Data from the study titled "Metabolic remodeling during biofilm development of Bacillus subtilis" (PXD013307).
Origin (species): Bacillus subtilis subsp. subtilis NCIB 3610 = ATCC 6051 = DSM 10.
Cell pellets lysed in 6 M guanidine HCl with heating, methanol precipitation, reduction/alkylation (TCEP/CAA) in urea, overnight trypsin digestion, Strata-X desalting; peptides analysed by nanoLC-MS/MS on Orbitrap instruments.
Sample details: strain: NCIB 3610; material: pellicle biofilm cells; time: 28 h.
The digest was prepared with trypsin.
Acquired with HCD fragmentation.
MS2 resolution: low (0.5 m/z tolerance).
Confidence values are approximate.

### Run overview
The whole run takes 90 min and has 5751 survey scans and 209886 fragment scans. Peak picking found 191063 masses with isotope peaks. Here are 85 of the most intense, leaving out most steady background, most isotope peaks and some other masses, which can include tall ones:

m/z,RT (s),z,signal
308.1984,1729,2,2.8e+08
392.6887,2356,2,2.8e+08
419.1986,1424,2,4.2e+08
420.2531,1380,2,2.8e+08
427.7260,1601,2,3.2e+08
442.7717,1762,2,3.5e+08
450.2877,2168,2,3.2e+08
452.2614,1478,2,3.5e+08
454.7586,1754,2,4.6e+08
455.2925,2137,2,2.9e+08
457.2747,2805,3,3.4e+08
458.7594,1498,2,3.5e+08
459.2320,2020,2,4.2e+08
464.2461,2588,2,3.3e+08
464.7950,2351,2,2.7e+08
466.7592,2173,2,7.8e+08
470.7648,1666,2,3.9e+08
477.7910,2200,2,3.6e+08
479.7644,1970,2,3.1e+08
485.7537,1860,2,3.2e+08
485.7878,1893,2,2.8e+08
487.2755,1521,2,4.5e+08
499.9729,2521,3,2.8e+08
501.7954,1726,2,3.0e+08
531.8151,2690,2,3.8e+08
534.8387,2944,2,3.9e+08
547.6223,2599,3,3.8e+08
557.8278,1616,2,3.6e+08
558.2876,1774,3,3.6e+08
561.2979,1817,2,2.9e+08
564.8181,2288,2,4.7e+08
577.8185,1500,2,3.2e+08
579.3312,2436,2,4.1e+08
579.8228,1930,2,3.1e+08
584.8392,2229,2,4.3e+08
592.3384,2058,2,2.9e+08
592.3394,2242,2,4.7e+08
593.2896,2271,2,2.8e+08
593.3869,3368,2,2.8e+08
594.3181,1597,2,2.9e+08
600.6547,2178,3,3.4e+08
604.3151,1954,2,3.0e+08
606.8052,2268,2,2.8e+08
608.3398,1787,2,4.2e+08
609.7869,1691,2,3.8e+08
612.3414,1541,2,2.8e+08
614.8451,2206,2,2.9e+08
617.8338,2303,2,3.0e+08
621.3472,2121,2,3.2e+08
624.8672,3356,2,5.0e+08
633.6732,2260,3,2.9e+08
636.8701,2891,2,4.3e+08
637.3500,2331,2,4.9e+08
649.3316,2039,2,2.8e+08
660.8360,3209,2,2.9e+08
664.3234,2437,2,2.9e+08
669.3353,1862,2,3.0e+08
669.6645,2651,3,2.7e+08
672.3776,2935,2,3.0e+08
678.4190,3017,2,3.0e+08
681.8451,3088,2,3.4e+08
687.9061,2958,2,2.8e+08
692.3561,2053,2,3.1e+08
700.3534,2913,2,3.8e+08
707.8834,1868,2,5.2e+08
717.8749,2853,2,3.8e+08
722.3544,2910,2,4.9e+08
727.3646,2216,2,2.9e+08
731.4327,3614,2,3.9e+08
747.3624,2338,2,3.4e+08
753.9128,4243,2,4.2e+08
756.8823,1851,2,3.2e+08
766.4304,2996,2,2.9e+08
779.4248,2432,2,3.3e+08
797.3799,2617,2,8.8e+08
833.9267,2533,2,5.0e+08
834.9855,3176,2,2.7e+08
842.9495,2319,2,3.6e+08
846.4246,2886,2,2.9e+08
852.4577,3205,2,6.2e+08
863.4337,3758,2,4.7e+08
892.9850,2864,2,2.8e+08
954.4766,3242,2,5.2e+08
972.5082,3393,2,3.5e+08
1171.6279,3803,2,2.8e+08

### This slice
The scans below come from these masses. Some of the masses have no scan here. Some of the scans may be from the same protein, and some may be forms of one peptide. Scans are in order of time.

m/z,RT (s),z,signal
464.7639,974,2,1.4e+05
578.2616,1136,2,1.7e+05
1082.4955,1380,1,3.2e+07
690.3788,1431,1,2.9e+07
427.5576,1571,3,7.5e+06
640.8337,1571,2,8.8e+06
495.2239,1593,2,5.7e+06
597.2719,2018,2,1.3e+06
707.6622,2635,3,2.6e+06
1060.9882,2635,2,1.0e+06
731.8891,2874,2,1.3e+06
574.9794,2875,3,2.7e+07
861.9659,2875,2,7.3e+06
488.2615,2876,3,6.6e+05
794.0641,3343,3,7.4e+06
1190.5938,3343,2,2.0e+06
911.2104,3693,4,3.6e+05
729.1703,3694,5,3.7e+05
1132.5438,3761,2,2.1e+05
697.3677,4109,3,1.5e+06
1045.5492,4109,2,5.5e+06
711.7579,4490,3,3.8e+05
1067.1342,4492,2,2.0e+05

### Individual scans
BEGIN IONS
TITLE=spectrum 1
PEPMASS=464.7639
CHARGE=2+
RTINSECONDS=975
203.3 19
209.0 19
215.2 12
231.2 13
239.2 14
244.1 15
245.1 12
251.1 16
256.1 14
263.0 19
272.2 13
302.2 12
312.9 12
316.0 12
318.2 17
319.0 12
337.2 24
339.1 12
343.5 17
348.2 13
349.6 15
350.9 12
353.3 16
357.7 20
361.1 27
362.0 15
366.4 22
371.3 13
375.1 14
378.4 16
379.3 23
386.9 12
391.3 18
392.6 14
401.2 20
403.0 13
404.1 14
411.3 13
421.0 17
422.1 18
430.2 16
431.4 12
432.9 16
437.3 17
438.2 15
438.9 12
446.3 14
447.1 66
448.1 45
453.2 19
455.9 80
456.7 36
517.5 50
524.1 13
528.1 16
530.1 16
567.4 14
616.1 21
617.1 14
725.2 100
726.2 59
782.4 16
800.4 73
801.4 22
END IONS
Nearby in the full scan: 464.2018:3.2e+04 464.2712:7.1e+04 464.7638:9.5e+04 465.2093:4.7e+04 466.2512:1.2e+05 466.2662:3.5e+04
Best candidate: unknown

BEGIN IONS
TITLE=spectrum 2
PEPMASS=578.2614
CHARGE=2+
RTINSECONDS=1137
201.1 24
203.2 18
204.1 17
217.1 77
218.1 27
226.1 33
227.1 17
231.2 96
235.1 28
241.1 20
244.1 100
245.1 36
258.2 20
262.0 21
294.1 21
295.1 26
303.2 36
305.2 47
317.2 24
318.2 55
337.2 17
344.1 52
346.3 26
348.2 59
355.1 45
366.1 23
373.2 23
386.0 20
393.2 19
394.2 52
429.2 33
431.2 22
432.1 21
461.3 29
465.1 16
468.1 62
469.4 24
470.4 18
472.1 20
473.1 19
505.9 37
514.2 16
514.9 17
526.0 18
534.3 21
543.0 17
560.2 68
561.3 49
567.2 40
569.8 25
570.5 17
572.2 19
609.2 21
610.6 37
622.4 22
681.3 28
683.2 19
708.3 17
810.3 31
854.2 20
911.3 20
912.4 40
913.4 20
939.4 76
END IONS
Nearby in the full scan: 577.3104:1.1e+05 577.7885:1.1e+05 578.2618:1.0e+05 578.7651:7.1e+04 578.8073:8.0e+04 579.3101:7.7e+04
Best candidate: ESEENVYSAK
ID confidence: 99%
Source protein: Uncharacterized protein YuxH (yuxH, P14203)
Explained peaks: 201.1 y(2)-17; 217.1 b(2); 218.1 y(2); 305.2 y(3); 318.2 a(3); 468.1 y(4); 567.2 y(5); 572.2 b(5)-17; 681.3 y(6); 810.3 y(7); 939.4 y(8)

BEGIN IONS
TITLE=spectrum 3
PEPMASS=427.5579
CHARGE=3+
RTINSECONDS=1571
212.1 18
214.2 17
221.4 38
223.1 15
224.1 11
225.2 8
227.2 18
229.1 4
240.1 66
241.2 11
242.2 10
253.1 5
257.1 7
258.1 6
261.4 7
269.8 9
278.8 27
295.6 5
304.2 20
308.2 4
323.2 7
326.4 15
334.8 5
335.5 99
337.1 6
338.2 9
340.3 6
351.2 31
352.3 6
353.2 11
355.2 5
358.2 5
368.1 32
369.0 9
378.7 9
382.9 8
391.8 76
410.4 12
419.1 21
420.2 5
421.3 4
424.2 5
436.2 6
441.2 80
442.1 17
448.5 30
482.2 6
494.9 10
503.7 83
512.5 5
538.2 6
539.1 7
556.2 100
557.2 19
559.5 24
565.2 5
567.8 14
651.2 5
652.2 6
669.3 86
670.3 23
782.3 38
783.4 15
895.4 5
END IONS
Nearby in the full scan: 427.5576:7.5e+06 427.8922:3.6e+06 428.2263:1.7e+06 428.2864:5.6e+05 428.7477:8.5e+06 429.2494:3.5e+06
Best candidate: EQQLLLDHER
ID confidence: 99%
Source protein: Uncharacterized NAD(P)H oxidoreductase YrkL (yrkL, P54439)
Explained peaks: 240.1 b(2)-18; 278.8 y(4)^2; 304.2 y(2); 335.5 y(5)^2; 358.2 a(3); 368.1 b(3)-18; 369.0 b(3)-18 M+1; 391.8 y(6)^2; 424.2 y(3)-17; 441.2 y(3); 442.1 y(3) M+1; 448.5 y(7)^2; 482.2 b(4)-17; 538.2 y(4)-18; 556.2 y(4); 557.2 y(4) M+1; 669.3 y(5); 670.3 y(5) M+1; 782.3 y(6); 783.4 y(6) M+1; 895.4 y(7)

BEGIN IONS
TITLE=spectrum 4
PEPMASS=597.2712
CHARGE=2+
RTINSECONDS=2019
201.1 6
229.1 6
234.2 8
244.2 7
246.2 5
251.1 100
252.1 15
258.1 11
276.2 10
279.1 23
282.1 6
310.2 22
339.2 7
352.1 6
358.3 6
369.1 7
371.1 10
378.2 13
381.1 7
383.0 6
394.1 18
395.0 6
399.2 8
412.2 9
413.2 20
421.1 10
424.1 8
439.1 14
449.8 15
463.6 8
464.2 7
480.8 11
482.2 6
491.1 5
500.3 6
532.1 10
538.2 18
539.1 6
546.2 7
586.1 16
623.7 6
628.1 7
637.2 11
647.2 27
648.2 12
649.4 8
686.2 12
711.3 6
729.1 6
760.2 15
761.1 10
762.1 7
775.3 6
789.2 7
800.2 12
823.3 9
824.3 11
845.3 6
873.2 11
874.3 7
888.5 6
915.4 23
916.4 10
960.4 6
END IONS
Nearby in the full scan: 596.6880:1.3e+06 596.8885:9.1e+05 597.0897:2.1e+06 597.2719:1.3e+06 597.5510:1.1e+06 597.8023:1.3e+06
Best candidate: DYDYVVEYK
ID confidence: 99%
Source protein: Spore coat protein C (cotC, P07790)
Explained peaks: 251.1 a(2); 279.1 b(2); 310.2 y(2); 394.1 b(3); 395.0 b(3) M+1; 421.1 y(3)-18; 439.1 y(3); 538.2 y(4); 637.2 y(5); 800.2 y(6); 915.4 y(7); 916.4 y(7) M+1

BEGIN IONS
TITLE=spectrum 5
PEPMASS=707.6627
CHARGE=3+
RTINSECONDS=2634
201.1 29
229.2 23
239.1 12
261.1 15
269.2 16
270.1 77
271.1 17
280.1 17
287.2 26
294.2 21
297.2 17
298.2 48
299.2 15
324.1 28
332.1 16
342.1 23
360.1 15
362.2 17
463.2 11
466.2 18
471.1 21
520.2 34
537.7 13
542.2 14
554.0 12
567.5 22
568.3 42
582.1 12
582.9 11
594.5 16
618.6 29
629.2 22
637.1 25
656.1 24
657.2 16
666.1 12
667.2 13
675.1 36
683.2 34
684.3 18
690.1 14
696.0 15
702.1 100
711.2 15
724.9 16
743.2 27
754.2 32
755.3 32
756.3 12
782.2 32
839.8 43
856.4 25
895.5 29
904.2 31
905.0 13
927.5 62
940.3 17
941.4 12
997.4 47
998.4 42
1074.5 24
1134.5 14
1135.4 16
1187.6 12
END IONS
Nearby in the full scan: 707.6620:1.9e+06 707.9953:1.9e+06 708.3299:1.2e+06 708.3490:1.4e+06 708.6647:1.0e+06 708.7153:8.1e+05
Best candidate: QWEDDVLTHGWAYGTGGTK
ID confidence: 99%
Source protein: Uncharacterized NAD(P)H oxidoreductase YrkL (yrkL, P54439)
Explained peaks: 287.2 a(2) or y(3)-18; 297.2 b(2)-18; 342.1 y(7)^2; 362.2 y(4); 463.2 y(5); 471.1 y(9)^2; 520.2 y(6); 542.2 b(4)-17; 618.6 y(12)^2; 656.1 b(5)-18; 675.1 y(13)^2; 683.2 y(7); 754.2 y(8); 755.3 b(6)-18; 756.3 b(6)-18 M+1; 782.2 y(15)^2; 839.8 y(16)^2; 904.2 y(17)^2; 940.3 y(9); 941.4 y(9) M+1; 997.4 y(10); 1134.5 y(11)

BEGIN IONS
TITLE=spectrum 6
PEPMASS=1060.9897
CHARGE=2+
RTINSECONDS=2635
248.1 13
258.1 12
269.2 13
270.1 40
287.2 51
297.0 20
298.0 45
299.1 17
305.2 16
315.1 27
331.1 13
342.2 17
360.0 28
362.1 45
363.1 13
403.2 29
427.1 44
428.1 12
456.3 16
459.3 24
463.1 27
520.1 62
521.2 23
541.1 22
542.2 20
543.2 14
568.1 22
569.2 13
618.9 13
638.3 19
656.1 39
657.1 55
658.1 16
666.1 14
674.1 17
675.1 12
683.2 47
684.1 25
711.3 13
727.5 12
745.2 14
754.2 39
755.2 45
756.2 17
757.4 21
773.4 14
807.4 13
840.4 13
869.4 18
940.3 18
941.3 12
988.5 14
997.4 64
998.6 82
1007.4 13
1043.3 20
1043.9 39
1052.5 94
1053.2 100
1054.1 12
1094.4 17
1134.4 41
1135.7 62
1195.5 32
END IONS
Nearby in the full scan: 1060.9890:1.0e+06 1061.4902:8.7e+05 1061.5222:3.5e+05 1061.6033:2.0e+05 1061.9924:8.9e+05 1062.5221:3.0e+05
The same neutral mass as scan 5, at another charge and at about the same time. The peaks in common include scan 5's y(4), y(5), y(6), y(7), y(8), y(9), y(10) and y(11).
Best candidate: QWEDDVLTHGWAYGTGGTK
ID confidence: 99%
Source protein: Uncharacterized NAD(P)H oxidoreductase YrkL (yrkL, P54439)
Explained peaks: 248.1 y(2); 287.2 a(2); 297.0 b(2)-18; 298.0 b(2)-17; 305.2 y(3); 315.1 b(2); 362.1 y(4); 363.1 y(4) M+1; 427.1 b(3)-17; 428.1 b(3)-17 M+1; 463.1 y(5); 520.1 y(6); 521.2 y(6) M+1; 541.1 b(4)-18; 656.1 b(5)-18; 657.1 b(5)-17; 658.1 b(5)-17 M+1; 674.1 b(5); 683.2 y(7); 684.1 y(7) M+1; 745.2 a(6); 754.2 y(8); 755.2 b(6)-18; 940.3 y(9); 941.3 y(9) M+1; 997.4 y(10); 1134.4 y(11)

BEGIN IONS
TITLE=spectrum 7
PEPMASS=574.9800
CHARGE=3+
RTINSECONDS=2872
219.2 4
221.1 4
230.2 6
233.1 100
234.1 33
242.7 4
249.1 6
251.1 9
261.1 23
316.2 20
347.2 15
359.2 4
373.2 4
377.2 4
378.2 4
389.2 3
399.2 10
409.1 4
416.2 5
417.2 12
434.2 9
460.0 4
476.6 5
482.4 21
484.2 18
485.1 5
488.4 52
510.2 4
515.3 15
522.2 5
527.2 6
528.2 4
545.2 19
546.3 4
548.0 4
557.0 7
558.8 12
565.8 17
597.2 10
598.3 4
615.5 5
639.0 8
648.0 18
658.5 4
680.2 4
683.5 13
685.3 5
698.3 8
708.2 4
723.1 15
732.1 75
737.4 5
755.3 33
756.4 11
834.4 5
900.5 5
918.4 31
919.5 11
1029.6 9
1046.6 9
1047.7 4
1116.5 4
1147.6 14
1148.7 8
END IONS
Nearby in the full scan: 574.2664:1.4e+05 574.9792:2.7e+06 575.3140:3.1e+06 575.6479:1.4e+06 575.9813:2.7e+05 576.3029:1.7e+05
Best candidate: FLPAFTQYGTLHLSK
ID confidence: 99%
Source protein: Uncharacterized NAD(P)H oxidoreductase YrkL (yrkL, P54439)
Explained peaks: 233.1 a(2); 234.1 y(2); 242.7 y(4)^2; 261.1 b(2); 347.2 y(3); 378.2 y(7)^2; 484.2 y(4); 485.1 y(4) M+1; 488.4 y(13)^3; 597.2 y(5); 598.3 y(5) M+1; 648.0 y(11)^2; 683.5 y(12)^2; 698.3 y(6); 732.1 y(13)^2; 737.4 y(7)-18; 755.3 y(7); 756.4 y(7) M+1; 900.5 y(8)-18; 918.4 y(8); 919.5 y(8) M+1; 1046.6 y(9); 1047.7 y(9) M+1; 1147.6 y(10); 1148.7 y(10) M+1

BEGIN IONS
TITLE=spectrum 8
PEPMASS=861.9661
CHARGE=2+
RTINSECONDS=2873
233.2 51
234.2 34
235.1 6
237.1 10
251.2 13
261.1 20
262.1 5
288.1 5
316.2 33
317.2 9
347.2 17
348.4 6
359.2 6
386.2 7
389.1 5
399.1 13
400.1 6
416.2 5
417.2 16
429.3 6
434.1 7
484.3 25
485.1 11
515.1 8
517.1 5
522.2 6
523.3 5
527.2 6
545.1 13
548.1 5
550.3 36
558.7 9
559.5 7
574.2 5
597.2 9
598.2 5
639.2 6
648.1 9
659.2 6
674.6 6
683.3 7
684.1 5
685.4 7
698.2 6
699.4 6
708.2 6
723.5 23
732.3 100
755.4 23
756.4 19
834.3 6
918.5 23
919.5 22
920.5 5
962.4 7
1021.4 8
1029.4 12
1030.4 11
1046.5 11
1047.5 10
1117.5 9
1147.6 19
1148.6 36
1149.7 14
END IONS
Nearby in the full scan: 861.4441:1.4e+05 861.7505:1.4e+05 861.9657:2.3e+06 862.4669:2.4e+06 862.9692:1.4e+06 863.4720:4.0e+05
Same neutral mass as scan 7, in a different charge state and at about the same time. Shared peaks include that scan's y(5), y(7), y(8), y(9), y(10), y(11)^2, y(12)^2 and y(13)^2.
Best candidate: FLPAFTQYGTLHLSK
ID confidence: 99%
Source protein: Uncharacterized NAD(P)H oxidoreductase YrkL (yrkL, P54439)
Explained peaks: 233.2 a(2); 261.1 b(2); 347.2 y(3); 429.3 b(4); 484.3 y(4); 485.1 y(4) M+1; 574.2 y(10)^2; 597.2 y(5); 648.1 y(11)^2; 683.3 y(12)^2; 732.3 y(13)^2; 755.4 y(7); 918.5 y(8); 1046.5 y(9); 1147.6 y(10)

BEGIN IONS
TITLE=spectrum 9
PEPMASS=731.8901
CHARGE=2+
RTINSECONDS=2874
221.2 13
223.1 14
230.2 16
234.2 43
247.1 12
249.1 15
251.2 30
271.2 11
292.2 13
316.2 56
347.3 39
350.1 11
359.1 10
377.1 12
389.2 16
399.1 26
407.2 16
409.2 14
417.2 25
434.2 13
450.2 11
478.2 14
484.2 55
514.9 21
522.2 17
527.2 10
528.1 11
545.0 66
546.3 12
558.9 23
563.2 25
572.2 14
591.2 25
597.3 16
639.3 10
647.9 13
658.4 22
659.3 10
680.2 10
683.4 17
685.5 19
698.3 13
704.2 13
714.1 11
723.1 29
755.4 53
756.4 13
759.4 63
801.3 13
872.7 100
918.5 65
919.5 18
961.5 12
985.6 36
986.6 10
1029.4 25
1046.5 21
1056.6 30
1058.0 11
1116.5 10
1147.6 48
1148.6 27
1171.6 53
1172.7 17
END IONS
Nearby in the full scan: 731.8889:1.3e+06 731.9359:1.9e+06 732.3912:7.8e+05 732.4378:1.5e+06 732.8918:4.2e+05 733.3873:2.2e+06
Against scan 8, the neutral mass is about 260.15 Da lighter. The two peak together, so the shorter may have broken off the longer in the ion source. Recurring here: scan 8's y(4), y(5), y(7), y(8), y(9), y(10), y(11)^2 and y(12)^2.
Best candidate: PAFTQYGTLHLSK
ID confidence: 99%
Source protein: Uncharacterized NAD(P)H oxidoreductase YrkL (yrkL, P54439)
Explained peaks: 234.2 y(2); 316.2 b(3); 347.3 y(3); 389.2 a(4); 399.1 b(4)-18; 417.2 b(4); 484.2 y(4); 527.2 b(5)-18; 528.1 b(5)-17; 597.3 y(5); 647.9 y(11)^2; 683.4 y(12)^2; 698.3 y(6); 723.1 prec-18^2; 755.4 y(7); 756.4 y(7) M+1; 918.5 y(8); 919.5 y(8) M+1; 961.5 b(9)-18; 1046.5 y(9); 1116.5 b(10); 1147.6 y(10); 1148.6 y(10) M+1

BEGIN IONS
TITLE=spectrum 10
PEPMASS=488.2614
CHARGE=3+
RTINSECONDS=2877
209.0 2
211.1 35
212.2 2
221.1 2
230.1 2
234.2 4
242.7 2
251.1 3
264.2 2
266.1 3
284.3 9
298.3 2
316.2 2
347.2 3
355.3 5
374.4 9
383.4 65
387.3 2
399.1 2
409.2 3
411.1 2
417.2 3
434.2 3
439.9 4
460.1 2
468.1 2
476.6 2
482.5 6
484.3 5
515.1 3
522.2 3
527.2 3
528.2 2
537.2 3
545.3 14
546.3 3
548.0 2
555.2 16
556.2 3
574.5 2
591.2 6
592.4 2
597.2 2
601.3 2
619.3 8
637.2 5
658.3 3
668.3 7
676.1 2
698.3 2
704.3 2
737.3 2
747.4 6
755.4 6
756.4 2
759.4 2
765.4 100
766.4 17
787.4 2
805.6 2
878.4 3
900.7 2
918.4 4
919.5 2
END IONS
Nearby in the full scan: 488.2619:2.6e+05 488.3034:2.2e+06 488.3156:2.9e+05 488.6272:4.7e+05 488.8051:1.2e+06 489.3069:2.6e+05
The same neutral mass as scan 9, at another charge and at about the same time. Recurring here: scan 9's b(3), b(4), y(2), y(3), y(4), y(7) and y(8).
Best candidate: PAFTQYGTLHLSK
ID confidence: 99%
Source protein: Uncharacterized NAD(P)H oxidoreductase YrkL (yrkL, P54439)
Explained peaks: 234.2 y(2); 316.2 b(3); 347.2 y(3); 374.4 b(7)-18^2; 383.4 b(7)^2 or y(10)^3; 417.2 b(4); 484.3 y(4); 527.2 b(5)-18; 545.3 b(5); 546.3 b(5) M+1; 747.4 b(7)-18; 755.4 y(7); 756.4 y(7) M+1; 765.4 b(7); 766.4 b(7) M+1; 918.4 y(8); 919.5 y(8) M+1

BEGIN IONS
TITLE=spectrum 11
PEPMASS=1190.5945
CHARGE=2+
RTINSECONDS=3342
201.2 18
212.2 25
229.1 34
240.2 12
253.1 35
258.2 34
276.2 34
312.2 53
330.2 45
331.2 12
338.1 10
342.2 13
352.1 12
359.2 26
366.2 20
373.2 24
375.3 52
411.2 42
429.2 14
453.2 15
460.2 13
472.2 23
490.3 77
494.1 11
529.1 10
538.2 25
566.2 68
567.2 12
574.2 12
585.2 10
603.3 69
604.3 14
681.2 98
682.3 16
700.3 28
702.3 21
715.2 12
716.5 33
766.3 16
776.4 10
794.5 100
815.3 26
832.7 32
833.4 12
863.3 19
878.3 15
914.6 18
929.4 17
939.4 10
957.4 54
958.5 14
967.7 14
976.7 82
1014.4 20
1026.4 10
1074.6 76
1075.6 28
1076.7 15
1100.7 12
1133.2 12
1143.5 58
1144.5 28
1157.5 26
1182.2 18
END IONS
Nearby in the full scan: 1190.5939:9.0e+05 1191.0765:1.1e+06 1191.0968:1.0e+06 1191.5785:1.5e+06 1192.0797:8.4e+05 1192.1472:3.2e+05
Best candidate: DITVHDLYGEYPNFIIDVEK
ID confidence: 99%
Source protein: Uncharacterized NAD(P)H oxidoreductase YrkL (yrkL, P54439)
Explained peaks: 201.2 a(2); 229.1 b(2); 276.2 y(2); 312.2 b(3)-18; 330.2 b(3); 375.3 y(3); 411.2 b(4)-18; 429.2 b(4); 472.2 y(4)-18; 490.3 y(4); 566.2 b(5); 567.2 b(5) M+1; 603.3 y(5); 604.3 y(5) M+1; 681.2 b(6); 682.3 b(6) M+1; 716.5 y(6); 776.4 b(7)-18; 939.4 b(8)-18; 957.4 b(8); 958.5 b(8) M+1; 976.7 y(16)^2; 1014.4 b(9); 1074.6 y(9); 1075.6 y(9) M+1; 1133.2 y(19)^2; 1143.5 b(10); 1144.5 b(10) M+1

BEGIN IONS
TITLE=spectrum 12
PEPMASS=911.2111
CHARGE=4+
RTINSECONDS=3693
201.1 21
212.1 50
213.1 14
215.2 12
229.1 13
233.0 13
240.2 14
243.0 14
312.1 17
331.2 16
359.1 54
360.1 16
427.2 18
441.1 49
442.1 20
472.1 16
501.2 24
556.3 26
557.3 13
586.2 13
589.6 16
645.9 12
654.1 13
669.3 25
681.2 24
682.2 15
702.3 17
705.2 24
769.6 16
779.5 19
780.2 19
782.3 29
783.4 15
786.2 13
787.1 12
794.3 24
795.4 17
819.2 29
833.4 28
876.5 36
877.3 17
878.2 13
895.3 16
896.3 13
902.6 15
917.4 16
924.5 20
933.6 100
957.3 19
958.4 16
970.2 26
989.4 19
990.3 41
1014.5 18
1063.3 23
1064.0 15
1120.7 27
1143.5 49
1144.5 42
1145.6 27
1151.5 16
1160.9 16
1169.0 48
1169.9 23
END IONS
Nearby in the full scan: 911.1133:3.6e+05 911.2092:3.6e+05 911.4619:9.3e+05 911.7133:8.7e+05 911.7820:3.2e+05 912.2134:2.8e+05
Compared with scan 11, this peptide measures about 1261.64 Da heavier. The peaks in common include scan 11's b(2), b(6), b(8), b(9) and b(10).
Best candidate: DITVHDLYGEYPNFIIDVEKEQQLLLDHER
ID confidence: 99%
Source protein: Uncharacterized NAD(P)H oxidoreductase YrkL (yrkL, P54439)
Explained peaks: 201.1 a(2); 229.1 b(2); 312.1 b(3)-18; 441.1 y(3); 442.1 y(3) M+1; 556.3 y(4); 557.3 y(4) M+1; 669.3 y(5); 681.2 b(6); 702.3 b(12)^2; 782.3 y(6); 783.4 y(6) M+1; 794.3 b(7); 876.5 y(14)^2; 895.3 y(7); 957.3 b(8); 989.4 y(16)^2; 1014.5 b(9); 1063.3 y(17)^2; 1143.5 b(10); 1144.5 b(10) M+1; 1151.5 y(9); 1169.0 y(19)^2

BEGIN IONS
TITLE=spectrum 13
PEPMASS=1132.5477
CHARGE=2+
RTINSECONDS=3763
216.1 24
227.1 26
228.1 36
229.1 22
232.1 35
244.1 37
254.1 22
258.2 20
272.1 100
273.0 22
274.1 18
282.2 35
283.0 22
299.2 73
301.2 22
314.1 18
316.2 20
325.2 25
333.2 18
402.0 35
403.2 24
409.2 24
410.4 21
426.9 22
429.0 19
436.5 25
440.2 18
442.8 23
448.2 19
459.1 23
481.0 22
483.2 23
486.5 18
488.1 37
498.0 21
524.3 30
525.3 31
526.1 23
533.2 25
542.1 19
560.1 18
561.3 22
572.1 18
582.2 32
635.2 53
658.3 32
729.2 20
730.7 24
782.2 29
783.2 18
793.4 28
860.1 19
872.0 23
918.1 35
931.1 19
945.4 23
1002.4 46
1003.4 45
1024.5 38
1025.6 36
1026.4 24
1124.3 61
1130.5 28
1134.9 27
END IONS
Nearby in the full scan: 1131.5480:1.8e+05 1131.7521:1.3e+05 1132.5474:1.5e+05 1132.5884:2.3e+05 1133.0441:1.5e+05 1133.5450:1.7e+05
Best candidate: QAVQDGFQLFQGYFFSEPR
ID confidence: 99%
Source protein: Uncharacterized protein YuxH (yuxH, P14203)
Explained peaks: 254.1 y(2)-18; 272.1 y(2); 282.2 b(3)-17; 299.2 b(3); 409.2 b(4)-18; 426.9 b(4); 488.1 y(4); 525.3 b(5)-17; 542.1 b(5); 582.2 b(6)-17; 635.2 y(5); 729.2 b(7)-17; 782.2 y(6); 783.2 y(6) M+1; 945.4 y(7); 1002.4 y(8); 1130.5 y(9)

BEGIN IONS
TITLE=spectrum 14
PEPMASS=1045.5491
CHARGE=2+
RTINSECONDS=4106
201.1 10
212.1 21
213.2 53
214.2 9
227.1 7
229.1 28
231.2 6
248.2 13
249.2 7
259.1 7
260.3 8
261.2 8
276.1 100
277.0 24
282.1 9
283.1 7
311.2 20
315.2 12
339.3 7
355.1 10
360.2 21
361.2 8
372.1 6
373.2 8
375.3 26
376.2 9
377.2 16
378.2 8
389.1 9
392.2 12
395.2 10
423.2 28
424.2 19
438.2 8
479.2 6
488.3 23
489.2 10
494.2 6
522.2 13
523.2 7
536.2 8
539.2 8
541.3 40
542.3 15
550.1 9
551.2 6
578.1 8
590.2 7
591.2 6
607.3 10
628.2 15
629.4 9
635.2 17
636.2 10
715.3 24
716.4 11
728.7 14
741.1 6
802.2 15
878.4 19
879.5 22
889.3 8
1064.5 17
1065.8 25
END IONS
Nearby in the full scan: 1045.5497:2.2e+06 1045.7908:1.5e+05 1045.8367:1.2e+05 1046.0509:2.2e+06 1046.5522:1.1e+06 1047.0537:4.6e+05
Best candidate: IVFQFPMYWYSSPALLK
ID confidence: 99%
Source protein: Uncharacterized NAD(P)H oxidoreductase YrkL (yrkL, P54439)
Explained peaks: 213.2 b(2); 260.3 y(2); 355.1 y(3)-18; 360.2 b(3); 373.2 y(3); 488.3 b(4); 489.2 b(4) M+1; 541.3 y(5); 542.3 y(5) M+1; 607.3 a(5); 628.2 y(6); 635.2 b(5); 715.3 y(7) or b(6)-17; 878.4 y(8); 1064.5 y(9)

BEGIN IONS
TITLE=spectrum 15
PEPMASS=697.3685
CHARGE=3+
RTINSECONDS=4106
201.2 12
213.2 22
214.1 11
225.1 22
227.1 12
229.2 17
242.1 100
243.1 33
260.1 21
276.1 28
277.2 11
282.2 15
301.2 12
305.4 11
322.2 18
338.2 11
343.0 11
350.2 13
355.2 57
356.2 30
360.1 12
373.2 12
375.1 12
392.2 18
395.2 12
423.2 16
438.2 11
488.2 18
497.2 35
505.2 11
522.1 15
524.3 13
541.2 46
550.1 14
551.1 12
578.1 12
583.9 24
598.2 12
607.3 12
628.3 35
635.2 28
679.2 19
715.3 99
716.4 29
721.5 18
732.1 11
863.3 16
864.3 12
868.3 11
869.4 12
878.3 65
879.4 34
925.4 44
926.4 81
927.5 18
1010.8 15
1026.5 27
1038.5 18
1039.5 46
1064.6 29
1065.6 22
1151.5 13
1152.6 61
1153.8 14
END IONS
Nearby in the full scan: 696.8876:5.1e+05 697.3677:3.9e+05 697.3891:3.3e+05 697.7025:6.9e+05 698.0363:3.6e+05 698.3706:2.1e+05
The same neutral mass as scan 14, in a different charge state and at about the same time. Shared peaks include that scan's b(4), b(5), y(2), y(3), y(5), y(6), y(8) and y(9).
Best candidate: IVFQFPMYWYSSPALLK
ID confidence: 99%
Source protein: Uncharacterized NAD(P)H oxidoreductase YrkL (yrkL, P54439)
Explained peaks: 213.2 b(2); 242.1 y(2)-18; 260.1 y(2); 355.2 y(3)-18; 360.1 b(3); 373.2 y(3); 488.2 b(4); 541.2 y(5); 628.3 y(6); 635.2 b(5); 715.3 y(7); 716.4 y(7) M+1; 732.1 b(11)^2 or b(6); 863.3 b(7); 878.3 y(8); 879.4 y(8) M+1; 1026.5 b(8); 1064.6 y(9); 1065.6 y(9) M+1

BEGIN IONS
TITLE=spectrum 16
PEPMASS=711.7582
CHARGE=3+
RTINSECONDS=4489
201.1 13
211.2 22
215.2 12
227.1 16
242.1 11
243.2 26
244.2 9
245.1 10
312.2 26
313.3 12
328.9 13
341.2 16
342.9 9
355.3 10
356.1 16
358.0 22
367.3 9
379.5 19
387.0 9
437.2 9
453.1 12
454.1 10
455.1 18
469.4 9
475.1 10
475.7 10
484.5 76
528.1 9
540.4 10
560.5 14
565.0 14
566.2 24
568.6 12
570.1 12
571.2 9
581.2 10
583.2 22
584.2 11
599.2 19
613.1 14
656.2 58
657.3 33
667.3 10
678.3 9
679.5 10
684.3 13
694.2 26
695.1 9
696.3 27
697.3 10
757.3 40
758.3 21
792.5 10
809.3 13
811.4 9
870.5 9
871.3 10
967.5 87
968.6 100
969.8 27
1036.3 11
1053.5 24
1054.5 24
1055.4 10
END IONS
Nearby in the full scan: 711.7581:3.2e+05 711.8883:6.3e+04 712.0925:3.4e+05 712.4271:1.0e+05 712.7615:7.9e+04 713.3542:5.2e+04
Best candidate: QLVIEILEDIPITPALISR
ID confidence: 99%
Source protein: Uncharacterized protein YuxH (yuxH, P14203)
Explained peaks: 242.1 b(2); 358.0 y(3)-17; 484.5 y(9)^2; 566.2 b(5)-17; 583.2 b(5); 584.2 b(5) M+1; 656.2 y(6); 657.3 y(6) M+1; 678.3 b(6)-18; 696.3 b(6); 697.3 b(6) M+1; 757.3 y(7); 758.3 y(7) M+1; 809.3 b(7); 870.5 y(8); 967.5 y(9); 1053.5 b(9)

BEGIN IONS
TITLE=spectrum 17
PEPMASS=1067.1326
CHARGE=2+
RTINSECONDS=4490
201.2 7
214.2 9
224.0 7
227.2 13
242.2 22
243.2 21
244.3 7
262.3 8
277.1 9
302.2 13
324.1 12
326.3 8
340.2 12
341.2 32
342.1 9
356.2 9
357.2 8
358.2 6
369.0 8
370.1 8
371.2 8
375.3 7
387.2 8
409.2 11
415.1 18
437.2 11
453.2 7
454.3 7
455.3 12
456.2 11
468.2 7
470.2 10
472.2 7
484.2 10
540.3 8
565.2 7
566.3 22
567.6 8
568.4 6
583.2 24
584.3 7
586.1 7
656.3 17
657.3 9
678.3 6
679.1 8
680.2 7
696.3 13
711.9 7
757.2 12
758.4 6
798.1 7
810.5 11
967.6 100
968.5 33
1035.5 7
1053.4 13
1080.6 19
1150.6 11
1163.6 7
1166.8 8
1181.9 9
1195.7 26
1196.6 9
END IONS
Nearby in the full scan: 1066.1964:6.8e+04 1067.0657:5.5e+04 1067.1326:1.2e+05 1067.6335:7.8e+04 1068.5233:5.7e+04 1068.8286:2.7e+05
The same neutral mass as scan 16, in a different charge state and at about the same time. Shared peaks include that scan's b(2), b(5), b(6), b(9), y(6), y(7), y(9) and y(9)^2.
Best candidate: QLVIEILEDIPITPALISR
ID confidence: 99%
Source protein: Uncharacterized protein YuxH (yuxH, P14203)
Explained peaks: 214.2 a(2); 224.0 b(2)-18; 242.2 b(2); 262.3 y(2); 324.1 b(3)-17; 341.2 b(3); 375.3 y(3); 437.2 b(4)-17; 454.3 b(4); 470.2 y(4)-18; 484.2 y(9)^2; 565.2 b(5)-18; 566.3 b(5)-17; 583.2 b(5); 584.3 b(5) M+1; 656.3 y(6); 657.3 y(6) M+1; 678.3 b(6)-18; 696.3 b(6); 757.2 y(7); 758.4 y(7) M+1; 967.6 y(9); 968.5 y(9) M+1; 1035.5 b(9)-18; 1053.4 b(9); 1080.6 y(10); 1166.8 b(10); 1195.7 y(11); 1196.6 y(11) M+1

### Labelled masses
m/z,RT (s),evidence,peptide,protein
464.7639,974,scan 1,no label,-
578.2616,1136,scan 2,ESEENVYSAK,yuxH
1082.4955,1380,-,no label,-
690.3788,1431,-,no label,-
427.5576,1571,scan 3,EQQLLLDHER,yrkL
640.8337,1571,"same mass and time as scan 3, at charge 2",EQQLLLDHER,yrkL
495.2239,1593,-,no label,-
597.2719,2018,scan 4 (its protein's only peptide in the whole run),DYDYVVEYK,cotC (rests on one peptide)
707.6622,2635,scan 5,QWEDDVLTHGWAYGTGGTK,yrkL
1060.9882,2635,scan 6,QWEDDVLTHGWAYGTGGTK,yrkL
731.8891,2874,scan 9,PAFTQYGTLHLSK,yrkL
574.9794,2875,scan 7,FLPAFTQYGTLHLSK,yrkL
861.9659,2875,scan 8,FLPAFTQYGTLHLSK,yrkL
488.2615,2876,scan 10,PAFTQYGTLHLSK,yrkL
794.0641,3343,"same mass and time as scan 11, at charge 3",DITVHDLYGEYPNFIIDVEK,yrkL
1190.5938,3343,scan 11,DITVHDLYGEYPNFIIDVEK,yrkL
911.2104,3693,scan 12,DITVHDLYGEYPNFIIDVEKEQQLLLDHER,yrkL
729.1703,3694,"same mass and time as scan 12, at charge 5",DITVHDLYGEYPNFIIDVEKEQQLLLDHER,yrkL
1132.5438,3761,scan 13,QAVQDGFQLFQGYFFSEPR,yuxH
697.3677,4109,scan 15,IVFQFPMYWYSSPALLK,yrkL
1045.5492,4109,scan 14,IVFQFPMYWYSSPALLK,yrkL
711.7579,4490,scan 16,QLVIEILEDIPITPALISR,yuxH
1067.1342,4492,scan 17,QLVIEILEDIPITPALISR,yuxH

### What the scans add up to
- Scans 2, 13, 16 and 17: 3 peptides of Uncharacterized protein YuxH (yuxH, P14203). These scans cover residues 26-35, 84-102 and 178-196 of its 409 residues.
- Scans 3, 5, 6, 7, 8, 9, 10, 11, 12, 14 and 15: 7 peptides of Uncharacterized NAD(P)H oxidoreductase YrkL (yrkL, P54439). These scans cover residues 30-95 and 142-156 of its 174 residues.